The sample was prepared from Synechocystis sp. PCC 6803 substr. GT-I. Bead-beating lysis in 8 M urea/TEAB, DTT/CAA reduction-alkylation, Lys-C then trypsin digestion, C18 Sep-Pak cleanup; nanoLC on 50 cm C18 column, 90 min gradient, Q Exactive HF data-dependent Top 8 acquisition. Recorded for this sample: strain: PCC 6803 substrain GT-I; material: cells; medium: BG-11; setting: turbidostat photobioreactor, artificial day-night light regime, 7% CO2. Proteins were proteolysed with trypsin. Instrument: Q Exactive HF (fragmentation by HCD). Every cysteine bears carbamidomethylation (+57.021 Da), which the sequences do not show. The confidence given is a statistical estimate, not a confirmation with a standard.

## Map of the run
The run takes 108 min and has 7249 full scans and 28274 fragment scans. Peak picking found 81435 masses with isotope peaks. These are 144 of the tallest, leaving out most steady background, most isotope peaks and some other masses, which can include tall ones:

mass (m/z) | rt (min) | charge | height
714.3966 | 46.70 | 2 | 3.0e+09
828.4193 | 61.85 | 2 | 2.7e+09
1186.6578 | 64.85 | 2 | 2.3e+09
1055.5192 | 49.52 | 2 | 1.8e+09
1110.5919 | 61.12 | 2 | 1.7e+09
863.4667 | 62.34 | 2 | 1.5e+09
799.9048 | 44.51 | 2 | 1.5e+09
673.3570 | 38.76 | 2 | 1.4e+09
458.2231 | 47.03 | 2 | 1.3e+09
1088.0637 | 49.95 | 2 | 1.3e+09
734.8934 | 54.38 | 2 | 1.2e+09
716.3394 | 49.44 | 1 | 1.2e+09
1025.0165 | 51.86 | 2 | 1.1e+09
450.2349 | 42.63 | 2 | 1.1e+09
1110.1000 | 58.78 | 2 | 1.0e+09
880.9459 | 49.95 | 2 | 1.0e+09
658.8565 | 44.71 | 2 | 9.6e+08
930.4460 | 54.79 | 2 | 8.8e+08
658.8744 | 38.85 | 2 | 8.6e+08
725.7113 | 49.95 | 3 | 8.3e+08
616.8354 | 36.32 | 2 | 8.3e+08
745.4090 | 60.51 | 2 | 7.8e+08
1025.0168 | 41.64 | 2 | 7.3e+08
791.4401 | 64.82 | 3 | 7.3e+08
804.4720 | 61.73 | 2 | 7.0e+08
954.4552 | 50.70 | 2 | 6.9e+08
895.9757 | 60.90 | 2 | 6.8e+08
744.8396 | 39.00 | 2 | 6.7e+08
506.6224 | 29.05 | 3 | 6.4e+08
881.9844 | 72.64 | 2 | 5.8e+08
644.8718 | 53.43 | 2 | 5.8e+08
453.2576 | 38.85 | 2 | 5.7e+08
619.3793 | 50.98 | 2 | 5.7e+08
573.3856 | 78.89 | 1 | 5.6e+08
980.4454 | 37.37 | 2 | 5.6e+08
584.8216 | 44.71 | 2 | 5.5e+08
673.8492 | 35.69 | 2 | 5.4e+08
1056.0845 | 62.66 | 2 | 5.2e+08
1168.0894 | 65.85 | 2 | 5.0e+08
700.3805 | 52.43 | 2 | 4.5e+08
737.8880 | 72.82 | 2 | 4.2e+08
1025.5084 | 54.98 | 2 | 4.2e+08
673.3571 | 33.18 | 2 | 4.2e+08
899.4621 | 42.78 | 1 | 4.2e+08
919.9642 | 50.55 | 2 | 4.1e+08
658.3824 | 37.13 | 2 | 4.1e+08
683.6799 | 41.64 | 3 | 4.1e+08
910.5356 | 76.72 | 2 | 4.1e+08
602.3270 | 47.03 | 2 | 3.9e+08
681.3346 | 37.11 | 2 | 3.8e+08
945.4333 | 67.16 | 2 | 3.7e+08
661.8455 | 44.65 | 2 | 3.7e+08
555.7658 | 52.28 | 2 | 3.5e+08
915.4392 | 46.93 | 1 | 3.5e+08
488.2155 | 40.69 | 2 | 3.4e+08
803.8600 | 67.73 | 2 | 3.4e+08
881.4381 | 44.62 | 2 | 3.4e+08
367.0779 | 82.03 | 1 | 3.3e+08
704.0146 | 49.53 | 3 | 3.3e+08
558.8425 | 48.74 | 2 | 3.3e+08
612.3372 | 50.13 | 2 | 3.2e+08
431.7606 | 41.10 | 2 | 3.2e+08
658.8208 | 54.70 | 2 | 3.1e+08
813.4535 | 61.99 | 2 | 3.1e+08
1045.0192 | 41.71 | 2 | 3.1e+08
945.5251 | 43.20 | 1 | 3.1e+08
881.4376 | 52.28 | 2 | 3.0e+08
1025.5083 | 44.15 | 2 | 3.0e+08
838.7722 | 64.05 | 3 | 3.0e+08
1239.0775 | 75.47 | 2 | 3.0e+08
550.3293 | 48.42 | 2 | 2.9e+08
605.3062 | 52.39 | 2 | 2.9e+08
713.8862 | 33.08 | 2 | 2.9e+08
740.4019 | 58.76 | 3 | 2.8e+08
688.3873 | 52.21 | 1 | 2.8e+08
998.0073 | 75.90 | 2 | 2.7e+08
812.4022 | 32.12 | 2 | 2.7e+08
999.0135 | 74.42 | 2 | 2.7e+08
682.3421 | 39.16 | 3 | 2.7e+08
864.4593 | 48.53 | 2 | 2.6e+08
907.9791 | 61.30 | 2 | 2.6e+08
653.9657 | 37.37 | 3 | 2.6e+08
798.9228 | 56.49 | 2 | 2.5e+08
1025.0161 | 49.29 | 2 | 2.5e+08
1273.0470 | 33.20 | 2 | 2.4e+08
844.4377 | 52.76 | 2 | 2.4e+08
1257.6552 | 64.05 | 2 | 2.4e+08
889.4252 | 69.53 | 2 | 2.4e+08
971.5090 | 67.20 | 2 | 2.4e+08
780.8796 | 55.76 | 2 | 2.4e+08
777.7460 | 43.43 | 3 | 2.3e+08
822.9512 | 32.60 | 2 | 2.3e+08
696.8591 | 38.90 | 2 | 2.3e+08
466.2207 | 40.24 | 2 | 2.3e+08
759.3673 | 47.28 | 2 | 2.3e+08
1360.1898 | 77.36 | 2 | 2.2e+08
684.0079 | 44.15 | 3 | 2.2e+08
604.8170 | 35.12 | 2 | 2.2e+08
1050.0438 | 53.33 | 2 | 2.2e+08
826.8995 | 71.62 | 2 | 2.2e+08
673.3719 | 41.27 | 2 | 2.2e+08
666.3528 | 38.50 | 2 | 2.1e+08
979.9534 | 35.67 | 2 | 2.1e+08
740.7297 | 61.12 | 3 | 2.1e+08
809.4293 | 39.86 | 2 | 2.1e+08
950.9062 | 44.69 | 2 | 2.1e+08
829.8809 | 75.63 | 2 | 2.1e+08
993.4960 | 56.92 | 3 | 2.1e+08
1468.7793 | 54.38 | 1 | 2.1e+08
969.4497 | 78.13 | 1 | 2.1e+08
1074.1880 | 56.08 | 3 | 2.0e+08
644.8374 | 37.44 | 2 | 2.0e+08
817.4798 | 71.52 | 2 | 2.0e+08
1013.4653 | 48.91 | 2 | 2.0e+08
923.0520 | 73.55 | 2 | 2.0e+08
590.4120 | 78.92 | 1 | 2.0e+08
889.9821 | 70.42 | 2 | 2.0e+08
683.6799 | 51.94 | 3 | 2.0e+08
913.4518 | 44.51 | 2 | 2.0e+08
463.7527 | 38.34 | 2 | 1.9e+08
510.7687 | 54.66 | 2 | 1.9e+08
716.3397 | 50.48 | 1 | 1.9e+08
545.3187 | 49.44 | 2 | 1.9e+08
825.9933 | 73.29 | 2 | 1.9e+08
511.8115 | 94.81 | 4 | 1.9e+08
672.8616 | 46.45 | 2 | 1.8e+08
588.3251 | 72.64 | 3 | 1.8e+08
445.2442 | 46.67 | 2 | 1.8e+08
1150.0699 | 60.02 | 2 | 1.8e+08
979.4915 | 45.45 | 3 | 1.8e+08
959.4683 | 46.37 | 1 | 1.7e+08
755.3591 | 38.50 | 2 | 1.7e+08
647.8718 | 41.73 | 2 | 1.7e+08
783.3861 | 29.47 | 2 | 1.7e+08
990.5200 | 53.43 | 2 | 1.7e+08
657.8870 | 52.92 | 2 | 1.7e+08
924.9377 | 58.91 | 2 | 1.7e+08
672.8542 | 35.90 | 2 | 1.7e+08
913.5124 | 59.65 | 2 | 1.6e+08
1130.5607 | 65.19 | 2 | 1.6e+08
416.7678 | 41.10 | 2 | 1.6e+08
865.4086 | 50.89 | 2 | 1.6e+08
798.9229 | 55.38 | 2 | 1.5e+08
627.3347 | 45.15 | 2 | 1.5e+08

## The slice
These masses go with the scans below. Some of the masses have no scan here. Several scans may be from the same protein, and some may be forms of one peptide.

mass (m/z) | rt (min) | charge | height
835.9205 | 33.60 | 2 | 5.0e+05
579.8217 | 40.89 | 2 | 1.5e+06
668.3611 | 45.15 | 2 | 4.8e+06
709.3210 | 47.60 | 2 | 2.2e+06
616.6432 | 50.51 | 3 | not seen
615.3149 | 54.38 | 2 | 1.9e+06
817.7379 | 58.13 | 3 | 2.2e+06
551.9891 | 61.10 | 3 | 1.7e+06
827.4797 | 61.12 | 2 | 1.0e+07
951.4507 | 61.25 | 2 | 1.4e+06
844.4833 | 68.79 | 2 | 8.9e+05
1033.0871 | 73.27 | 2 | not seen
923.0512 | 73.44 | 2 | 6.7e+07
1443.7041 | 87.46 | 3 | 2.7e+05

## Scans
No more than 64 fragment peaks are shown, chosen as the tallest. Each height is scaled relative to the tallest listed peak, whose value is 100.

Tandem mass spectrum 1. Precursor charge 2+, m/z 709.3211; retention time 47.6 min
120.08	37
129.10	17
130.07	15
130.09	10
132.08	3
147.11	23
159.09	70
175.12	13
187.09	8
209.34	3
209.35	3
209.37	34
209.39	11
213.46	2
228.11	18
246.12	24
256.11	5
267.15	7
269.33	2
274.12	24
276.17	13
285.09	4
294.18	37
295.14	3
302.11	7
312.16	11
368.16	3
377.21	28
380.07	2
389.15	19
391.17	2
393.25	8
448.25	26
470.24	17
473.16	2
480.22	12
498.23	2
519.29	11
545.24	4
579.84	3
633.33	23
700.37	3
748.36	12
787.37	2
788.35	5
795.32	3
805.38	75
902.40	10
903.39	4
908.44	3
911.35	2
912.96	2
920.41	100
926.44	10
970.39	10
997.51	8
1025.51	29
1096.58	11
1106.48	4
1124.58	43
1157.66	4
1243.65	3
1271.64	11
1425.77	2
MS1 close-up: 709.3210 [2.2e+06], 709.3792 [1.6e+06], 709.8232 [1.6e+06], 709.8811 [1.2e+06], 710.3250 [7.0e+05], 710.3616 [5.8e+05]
Fragment ions:
  175.12 y1 +R
  276.17 y2 +T
  377.21 y3 +T
  448.25 y4 +A
  519.29 y5 +A
  633.33 y6 +N
  748.36 y7 +D
  805.38 y8 +G
  920.41 y9 +D
  1106.48 y10 +W
  312.16 b3 +[-17.0265]-QIS
  498.23 b4 +W
  970.39 b9
  787.37 y8-18
  788.35 y8-17
  902.40 y9-18
  903.39 y9-17
  545.24 y10-17^2+
  480.22 b4-18
  470.24 a4
  246.12 internal SW-28
  256.11 internal SW-18
  274.12 internal SW
  302.11 internal WD
  389.15 internal SWD
  159.09 Imm-W
Likeliest peptide: [-17.0265]-QISWDGDNAATTR 99%
Source protein: Glutamyl-tRNA(Gln) amidotransferase subunit C (gatC, Q55450)

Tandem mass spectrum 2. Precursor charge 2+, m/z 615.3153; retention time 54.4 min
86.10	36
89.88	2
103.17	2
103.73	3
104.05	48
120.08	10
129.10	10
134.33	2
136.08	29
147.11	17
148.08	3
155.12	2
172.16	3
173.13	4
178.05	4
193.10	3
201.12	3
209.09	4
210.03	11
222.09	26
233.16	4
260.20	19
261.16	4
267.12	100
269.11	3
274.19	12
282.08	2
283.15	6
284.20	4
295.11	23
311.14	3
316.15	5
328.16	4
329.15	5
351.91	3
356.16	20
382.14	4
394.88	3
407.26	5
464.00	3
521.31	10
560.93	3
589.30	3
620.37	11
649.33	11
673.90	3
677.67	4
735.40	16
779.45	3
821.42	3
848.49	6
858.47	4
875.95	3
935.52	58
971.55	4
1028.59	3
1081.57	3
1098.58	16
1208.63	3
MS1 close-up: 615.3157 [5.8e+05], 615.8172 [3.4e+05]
Fragment ions:
  147.11 y1 +K
  260.20 y2 +L
  407.26 y3 +F
  521.31 y4 +N
  620.37 y5 +V
  735.40 y6 +D
  848.49 y7 +L
  935.52 y8 +S
  1098.58 y9 +Y
  295.11 b2 +MY
  382.14 b3 +S
  129.10 y1-18
  267.12 a2
  173.13 internal SL-28
  201.12 internal SL
  233.16 internal FL-28
  261.16 internal FL
  316.15 internal SLD
  329.15 internal DVN
  86.10 Imm-L/I
  104.05 Imm-M
  120.08 Imm-F
  136.08 Imm-Y
Likeliest peptide: MYSLDVNFLK 99%
Source protein: Slr1275 protein (slr1275, P74187)

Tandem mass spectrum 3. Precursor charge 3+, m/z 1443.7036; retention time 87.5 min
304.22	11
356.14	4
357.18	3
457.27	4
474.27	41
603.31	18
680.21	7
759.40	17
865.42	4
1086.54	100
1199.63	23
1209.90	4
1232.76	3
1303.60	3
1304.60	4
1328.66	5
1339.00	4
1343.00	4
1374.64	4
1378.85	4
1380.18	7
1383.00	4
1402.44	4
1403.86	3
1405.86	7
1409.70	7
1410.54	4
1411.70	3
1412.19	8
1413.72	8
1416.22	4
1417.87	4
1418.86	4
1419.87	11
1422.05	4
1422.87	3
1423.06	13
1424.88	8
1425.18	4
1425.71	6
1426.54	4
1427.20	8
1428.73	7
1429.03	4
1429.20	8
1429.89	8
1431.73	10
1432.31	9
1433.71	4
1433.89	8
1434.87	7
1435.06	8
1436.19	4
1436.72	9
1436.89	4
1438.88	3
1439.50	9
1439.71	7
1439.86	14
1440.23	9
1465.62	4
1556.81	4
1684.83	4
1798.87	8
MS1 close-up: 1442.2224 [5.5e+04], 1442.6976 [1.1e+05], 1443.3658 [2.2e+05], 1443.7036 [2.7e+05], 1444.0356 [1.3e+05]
Fragment ions:
  474.27 y4
  603.31 y5 +E
  759.40 y7 +GV
  1086.54 y10 +PTE
  1199.63 y11 +L
  1328.66 y12 +E
  1798.87 y16
  457.27 b4
  1303.60 b11
  1374.64 b12 +A
  356.14 internal PEE
  357.18 internal DQL
  1304.60 b11 13C
Likeliest peptide: LEITPEEESQFASQLSSILDYFDQLNELPTEGVEPTTR as its M+3 isotope 90%
Source protein: Glutamyl-tRNA(Gln) amidotransferase subunit C (gatC, Q55450)

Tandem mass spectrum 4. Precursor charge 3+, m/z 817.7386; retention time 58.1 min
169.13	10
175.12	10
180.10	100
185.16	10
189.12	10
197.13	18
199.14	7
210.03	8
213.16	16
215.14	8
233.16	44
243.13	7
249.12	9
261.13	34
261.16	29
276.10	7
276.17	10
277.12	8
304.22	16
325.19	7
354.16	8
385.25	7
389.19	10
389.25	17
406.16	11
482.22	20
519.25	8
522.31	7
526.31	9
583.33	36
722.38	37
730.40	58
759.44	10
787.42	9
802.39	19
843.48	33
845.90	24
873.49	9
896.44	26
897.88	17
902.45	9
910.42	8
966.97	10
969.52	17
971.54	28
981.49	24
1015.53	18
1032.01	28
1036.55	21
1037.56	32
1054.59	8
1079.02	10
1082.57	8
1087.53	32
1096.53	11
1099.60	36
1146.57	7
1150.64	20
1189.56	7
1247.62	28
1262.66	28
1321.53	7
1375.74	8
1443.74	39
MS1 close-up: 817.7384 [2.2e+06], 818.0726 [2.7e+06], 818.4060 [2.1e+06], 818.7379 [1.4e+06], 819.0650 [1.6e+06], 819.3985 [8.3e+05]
Fragment ions:
  175.12 y1 +R
  276.17 y2 +T
  389.25 y3 +L
  526.31 y4 +H
  583.33 y5 +G
  730.40 y6 +F
  843.48 y7 +L
  971.54 y8 +Q
  1099.60 y9 +Q
  1262.66 y10 +Y
  1375.74 y11 +L
  896.44 y15^2+
  981.49 y17^2+ +GL
  1032.01 y18^2+ +T
  261.13 b2 +LM[+15.9949]
  389.19 b3 +Q
  1082.57 y9-17
  1087.53 y19-17^2+
  197.13 b2-64
  325.19 b3-64
Likeliest peptide: LM[+15.9949]QTGLGDDELYQQLFGHLTR 99%
Source protein: ATP-dependent dethiobiotin synthetase BioD (bioD, Q55849)

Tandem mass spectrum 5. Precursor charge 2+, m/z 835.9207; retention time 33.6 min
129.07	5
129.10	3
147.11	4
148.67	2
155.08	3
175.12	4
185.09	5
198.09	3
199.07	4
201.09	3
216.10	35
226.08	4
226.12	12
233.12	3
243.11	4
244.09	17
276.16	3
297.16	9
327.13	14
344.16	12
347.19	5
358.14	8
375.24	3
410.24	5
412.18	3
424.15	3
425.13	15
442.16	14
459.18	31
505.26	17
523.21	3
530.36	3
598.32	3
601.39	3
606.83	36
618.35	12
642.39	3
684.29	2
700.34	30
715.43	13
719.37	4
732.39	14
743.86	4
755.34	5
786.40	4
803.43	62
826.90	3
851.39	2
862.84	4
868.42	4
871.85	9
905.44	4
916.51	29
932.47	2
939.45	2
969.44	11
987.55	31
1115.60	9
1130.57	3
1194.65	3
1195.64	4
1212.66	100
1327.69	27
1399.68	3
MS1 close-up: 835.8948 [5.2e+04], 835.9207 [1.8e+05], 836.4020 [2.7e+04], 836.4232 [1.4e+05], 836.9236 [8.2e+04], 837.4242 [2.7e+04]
Fragment ions:
  147.11 y1 +K
  276.16 y2 +E
  347.19 y3 +A
  505.26 y5 +GT
  618.35 y6 +L
  732.39 y7 +N
  803.43 y8 +A
  916.51 y9 +I
  987.55 y10 +A
  1115.60 y11 +Q
  1212.66 y12 +P
  606.83 y12^2+
  1327.69 y13 +D
  216.10 b2 +TN
  344.16 b3 +Q
  459.18 b4 +D
  684.29 b6 +PQ
  755.34 b7 +A
  868.42 b8 +I
  939.45 b9 +A
  129.10 y1-18
  786.40 y8-17
  1194.65 y12-18
  1195.64 y12-17
  598.32 y12-17^2+
  719.37 y14-18^2+
  198.09 b2-18
  199.07 b2-17
  327.13 b3-17
  442.16 b4-17
  851.39 b8-17
  201.09 internal AE
  226.12 internal PQ
  243.11 internal NQ
  244.09 internal QD
  297.16 internal PQA
  358.14 internal NQD
  410.24 internal PQAI
  412.18 internal DPQA
Likeliest peptide: TNQDPQAIANLGTAEK 99%
Source protein: Universal stress protein Slr1230 (slr1230, P73475)

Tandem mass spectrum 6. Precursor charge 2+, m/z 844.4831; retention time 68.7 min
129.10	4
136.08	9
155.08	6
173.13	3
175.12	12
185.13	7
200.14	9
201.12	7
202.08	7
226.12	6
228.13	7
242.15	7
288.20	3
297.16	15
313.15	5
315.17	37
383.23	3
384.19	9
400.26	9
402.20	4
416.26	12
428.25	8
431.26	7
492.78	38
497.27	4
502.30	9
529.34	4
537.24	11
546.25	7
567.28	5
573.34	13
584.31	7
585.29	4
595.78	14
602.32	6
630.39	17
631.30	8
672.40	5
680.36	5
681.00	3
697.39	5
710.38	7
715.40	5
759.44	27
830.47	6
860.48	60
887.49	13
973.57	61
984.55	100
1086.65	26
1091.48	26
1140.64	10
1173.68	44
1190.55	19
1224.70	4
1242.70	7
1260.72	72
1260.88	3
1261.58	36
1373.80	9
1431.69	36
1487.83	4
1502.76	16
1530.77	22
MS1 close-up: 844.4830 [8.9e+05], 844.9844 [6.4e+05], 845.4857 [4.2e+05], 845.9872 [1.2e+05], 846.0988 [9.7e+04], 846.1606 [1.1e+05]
Fragment ions:
  175.12 y1 +R
  288.20 y2 +I
  416.26 y4 +GA
  529.34 y5 +L
  630.39 y6 +T
  759.44 y7 +E
  860.48 y8 +T
  973.57 y9 +L
  1086.65 y10 +L
  1173.68 y11 +S
  1260.72 y12 +S
  1373.80 y13 +L
  1487.83 y14 +N
  201.12 b2 +IS
  315.17 b3 +N
  428.25 b4 +L
  602.32 b6 +SS
  715.40 b7 +L
  1242.70 y12-18
  297.16 b3-18
  497.27 b5-18
  584.31 b6-18
  585.29 b6-17
  697.39 b7-18
  173.13 a2
  400.26 a4
  185.13 internal AI
  200.14 internal NL-28
  202.08 internal SN
  228.13 internal NL
  242.15 internal LGA
  402.20 internal SNLS
Likeliest peptide: ISNLSSLLTETLGAIR 99%
Source protein: ABC transporter (sll1276, P73533)

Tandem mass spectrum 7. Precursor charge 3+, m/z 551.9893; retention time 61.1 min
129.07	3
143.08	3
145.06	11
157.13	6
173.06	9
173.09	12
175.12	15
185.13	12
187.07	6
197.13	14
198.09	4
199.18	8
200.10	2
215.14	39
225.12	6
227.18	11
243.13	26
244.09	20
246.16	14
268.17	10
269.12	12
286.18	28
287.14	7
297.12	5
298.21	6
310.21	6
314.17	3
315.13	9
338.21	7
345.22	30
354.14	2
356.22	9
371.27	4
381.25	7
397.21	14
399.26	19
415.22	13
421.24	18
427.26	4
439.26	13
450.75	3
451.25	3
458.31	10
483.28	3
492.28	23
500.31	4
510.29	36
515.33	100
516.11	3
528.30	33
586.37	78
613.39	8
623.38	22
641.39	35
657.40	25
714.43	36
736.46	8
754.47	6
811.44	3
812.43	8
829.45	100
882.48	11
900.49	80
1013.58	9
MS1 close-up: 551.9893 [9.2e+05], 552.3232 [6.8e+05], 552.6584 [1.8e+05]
Fragment ions:
  175.12 y1 +R
  246.16 y2 +A
  345.22 y3 +V
  458.31 y4 +L
  515.33 y5 +G
  586.37 y6 +A
  657.40 y7 +A
  714.43 y8 +G
  829.45 y9 +N[+0.9840]
  900.49 y10 +A
  450.75 y10^2+
  1013.58 y11 +I
  243.13 b2 +EL
  356.22 b3 +I
  528.30 b5 +TA
  641.39 b6 +L
  754.47 b7 +I
  812.43 y9-17
  225.12 b2-18
  338.21 b3-18
  439.26 b4-18
  510.29 b5-18
  623.38 b6-18
  736.46 b7-18
  215.14 a2
  500.31 a5
  613.39 a6
  129.07 internal GA
  143.08 internal AA
  145.06 internal N[+0.9840]G-28
  157.13 internal AL-28
  173.06 internal N[+0.9840]G
  173.09 internal TA
  185.13 internal AL
  187.07 internal AN[+0.9840]
  199.18 internal LI-28
  200.10 internal GAA
  227.18 internal LI
  244.09 internal AN[+0.9840]G
  268.17 internal ITA-18
  286.18 internal ITA
  298.21 internal ALI
  315.13 internal AN[+0.9840]GA
  399.26 internal LITA
  451.25 y10^2+ 13C
Likeliest peptide: ELITALIAN[+0.9840]GAAGLVAR 99%
Source protein: Slr1275 protein (slr1275, P74187)

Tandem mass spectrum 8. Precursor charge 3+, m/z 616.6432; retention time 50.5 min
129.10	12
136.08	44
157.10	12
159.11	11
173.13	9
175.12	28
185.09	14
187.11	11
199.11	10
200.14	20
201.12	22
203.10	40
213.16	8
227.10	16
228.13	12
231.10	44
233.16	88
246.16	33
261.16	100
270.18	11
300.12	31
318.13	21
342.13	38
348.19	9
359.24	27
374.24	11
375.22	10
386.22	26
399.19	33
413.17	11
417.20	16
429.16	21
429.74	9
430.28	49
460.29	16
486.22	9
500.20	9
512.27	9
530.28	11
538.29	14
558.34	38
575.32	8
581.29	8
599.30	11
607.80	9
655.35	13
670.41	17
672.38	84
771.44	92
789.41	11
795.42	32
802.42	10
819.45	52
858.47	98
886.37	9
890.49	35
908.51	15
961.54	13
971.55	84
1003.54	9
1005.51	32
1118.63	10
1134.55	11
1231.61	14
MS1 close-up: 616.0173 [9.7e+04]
Fragment ions:
  175.12 y1 +R
  246.16 y2 +A
  359.24 y3 +I
  430.28 y4 +A
  558.34 y5 +Q
  672.38 y6 +N
  819.45 y7 +F
  890.49 y8 +A
  1005.51 y9 +D
  1134.55 y10 +E
  1231.61 y11 +P
  231.10 b2 +TE
  318.13 b3 +S
  417.20 b4 +V
  530.28 b5 +I
  655.35 y6-17
  802.42 y7-17
  607.80 y11-17^2+
  300.12 b3-18
  399.19 b4-18
  512.27 b5-18
  599.30 b6-18
  203.10 a2
  342.13 internal PED
  413.17 internal PEDA
  429.16 internal SPED
Likeliest peptide: TESVISPEDAFNQAIAR 99%
Source protein: Sll1979 protein (sll1979, P73921)
Likely interfering peptide: IFISPVDSVVR (2+, m/z 616.36): b2 261.16, b3 374.24, y4 460.29, y5 575.32, y7 771.44, y8 858.47, y9 971.55, y10 1118.63

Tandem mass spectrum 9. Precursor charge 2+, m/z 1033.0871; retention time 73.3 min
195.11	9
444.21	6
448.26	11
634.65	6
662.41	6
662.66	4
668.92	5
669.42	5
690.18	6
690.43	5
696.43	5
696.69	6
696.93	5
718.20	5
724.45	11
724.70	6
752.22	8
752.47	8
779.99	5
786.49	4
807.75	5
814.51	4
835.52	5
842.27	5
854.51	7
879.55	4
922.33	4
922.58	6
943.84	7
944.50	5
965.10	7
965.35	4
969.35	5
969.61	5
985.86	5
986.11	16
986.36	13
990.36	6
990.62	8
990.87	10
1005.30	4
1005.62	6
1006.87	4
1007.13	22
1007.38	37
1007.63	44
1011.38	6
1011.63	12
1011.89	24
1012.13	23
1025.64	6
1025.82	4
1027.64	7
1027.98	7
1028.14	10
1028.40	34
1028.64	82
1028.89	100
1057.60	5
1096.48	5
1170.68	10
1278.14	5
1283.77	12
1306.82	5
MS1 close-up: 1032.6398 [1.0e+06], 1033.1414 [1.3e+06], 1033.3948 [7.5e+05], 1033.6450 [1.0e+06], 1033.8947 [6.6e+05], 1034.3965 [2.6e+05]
Fragment ions:
  944.50 y8
  1057.60 y9 +L
  1170.68 y10 +L
  1283.77 y11 +I
Likeliest peptide: LNDPQTIILLQQLLESAR 60%
Source protein: Sll0752 protein (sll0752, Q55627), if the peptide is right

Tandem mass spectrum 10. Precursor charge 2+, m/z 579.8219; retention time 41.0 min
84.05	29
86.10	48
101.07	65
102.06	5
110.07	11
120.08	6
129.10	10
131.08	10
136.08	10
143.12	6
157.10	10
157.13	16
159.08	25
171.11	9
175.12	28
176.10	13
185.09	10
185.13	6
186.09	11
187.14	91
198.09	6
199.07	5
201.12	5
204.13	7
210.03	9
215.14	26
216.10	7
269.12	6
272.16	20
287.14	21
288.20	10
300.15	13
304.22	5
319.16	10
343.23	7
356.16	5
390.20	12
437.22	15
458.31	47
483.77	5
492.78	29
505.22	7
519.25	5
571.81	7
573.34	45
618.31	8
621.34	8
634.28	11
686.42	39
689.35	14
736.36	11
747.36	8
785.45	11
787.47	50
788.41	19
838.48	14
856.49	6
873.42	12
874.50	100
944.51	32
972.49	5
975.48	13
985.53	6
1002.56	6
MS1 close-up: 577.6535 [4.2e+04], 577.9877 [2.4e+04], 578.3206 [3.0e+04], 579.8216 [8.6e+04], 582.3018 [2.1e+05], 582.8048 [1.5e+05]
Fragment ions: -
Likeliest peptide: unknown

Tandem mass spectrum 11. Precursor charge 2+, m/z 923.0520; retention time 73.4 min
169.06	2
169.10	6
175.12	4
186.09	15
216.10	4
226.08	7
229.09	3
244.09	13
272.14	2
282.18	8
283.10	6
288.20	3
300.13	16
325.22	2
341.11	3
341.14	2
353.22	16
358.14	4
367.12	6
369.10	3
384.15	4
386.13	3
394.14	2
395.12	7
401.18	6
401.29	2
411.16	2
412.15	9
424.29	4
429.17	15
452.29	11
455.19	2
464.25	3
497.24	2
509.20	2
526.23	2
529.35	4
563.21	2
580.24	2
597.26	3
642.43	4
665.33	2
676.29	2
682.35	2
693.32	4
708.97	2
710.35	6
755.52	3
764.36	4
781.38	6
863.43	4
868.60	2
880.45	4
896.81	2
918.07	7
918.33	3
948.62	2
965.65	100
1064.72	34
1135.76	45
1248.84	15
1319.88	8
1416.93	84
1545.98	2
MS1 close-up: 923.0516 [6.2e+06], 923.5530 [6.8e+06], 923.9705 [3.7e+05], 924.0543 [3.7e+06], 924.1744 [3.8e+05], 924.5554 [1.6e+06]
Fragment ions:
  175.12 y1 +R
  288.20 y2 +I
  401.29 y3 +I
  529.35 y4 +Q
  642.43 y5 +L
  755.52 y6 +L
  868.60 y7 +L
  965.65 y8 +P
  1064.72 y9 +V
  1135.76 y10 +A
  1248.84 y11 +L
  1319.88 y12 +A
  1416.93 y13 +P
  708.97 y13^2+
  1545.98 y14 +E
  186.09 b2 +AN
  300.13 b3 +N
  429.17 b4 +E
  526.23 b5 +P
  597.26 b6 +A
  710.35 b7 +L
  781.38 b8 +A
  880.45 b9 +V
  948.62 y8-17
  169.06 b2-17
  283.10 b3-17
  411.16 b4-18
  412.15 b4-17
  509.20 b5-17
  580.24 b6-17
  693.32 b7-17
  764.36 b8-17
  863.43 b9-17
  272.14 a3
  401.18 a4
  682.35 a7
  169.10 internal PA
  216.10 internal NE-28
  226.08 internal NE-18
  229.09 internal NN
  244.09 internal NE
  282.18 internal PAL
  341.14 internal NEP
  353.22 internal PALA
  358.14 internal NNE
  452.29 internal PALAV
  455.19 internal NNEP
Likeliest peptide: ANNEPALAVPLLLQIIR 98%
Source protein: Slr1160 protein (slr1160, P74233)

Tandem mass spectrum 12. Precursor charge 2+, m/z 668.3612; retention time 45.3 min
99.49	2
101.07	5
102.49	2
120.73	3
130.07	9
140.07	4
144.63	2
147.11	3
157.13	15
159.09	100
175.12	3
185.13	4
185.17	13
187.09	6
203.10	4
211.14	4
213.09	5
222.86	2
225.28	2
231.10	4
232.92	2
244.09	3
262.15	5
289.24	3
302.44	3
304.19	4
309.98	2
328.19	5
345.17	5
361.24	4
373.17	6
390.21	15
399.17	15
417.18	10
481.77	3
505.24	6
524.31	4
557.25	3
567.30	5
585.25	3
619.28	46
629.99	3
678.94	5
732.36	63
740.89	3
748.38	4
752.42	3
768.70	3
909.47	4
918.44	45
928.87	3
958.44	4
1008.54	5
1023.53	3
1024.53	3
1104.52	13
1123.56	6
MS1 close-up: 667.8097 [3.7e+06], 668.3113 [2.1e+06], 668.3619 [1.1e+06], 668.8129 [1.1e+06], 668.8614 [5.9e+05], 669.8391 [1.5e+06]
Fragment ions:
  147.11 y1 +K
  361.24 y3 +IT
  748.38 y8
  1008.54 y10 +FI
  1123.56 y11 +D
  328.19 b3 +VID
  918.44 b9
  185.17 a2
Likeliest peptide: VIDFIESGGGITK 98%
Source protein: Transposase (slr1282, P74195)
Likely interfering peptide: ETWWLNDQSR (2+, m/z 667.81): y1 175.12, b2 231.10, y2 262.15, y3 390.21, b3 417.18, y4 505.24, y5 619.28, y6 732.36, y8 1104.52

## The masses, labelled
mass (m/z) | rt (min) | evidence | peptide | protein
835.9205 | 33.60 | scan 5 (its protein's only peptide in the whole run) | TNQDPQAIANLGTAEK | slr1230 (rests on one peptide)
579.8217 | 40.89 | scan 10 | not assigned | -
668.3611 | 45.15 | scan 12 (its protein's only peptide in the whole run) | VIDFIESGGGITK | Transposase (P74195) (rests on one peptide)
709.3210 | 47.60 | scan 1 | [-17.0265]-QISWDGDNAATTR | gatC
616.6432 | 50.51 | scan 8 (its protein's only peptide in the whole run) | TESVISPEDAFNQAIAR | Sll1979 protein (P73921) (rests on one peptide)
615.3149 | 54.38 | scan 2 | MYSLDVNFLK | Slr1275 protein (P74187)
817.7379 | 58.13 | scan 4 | LM[+15.9949]QTGLGDDELYQQLFGHLTR | bioD
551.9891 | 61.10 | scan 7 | ELITALIAN[+0.9840]GAAGLVAR | Slr1275 protein (P74187)
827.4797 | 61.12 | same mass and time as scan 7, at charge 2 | ELITALIAN[+0.9840]GAAGLVAR | Slr1275 protein (P74187)
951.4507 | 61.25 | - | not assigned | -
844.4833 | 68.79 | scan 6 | ISNLSSLLTETLGAIR | ABC transporter (P73533)
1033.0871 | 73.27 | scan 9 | LNDPQTIILLQQLLESAR (uncertain) | Sll0752 protein (Q55627), if the peptide is right
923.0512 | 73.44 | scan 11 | ANNEPALAVPLLLQIIR | Slr1160 protein (P74233)
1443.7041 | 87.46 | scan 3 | LEITPEEESQFASQLSSILDYFDQLNELPTEGVEPTTR as its M+3 isotope | gatC

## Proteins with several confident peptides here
- Scans 1 and 3: 2 peptides of Glutamyl-tRNA(Gln) amidotransferase subunit C (gatC, Q55450). These scans cover residues 16-53 and 66-78 of its 104 residues.
- Scans 2 and 7: 2 peptides of Slr1275 protein (slr1275, P74187). These scans cover residues 1-10 and 228-244 of its 284 residues.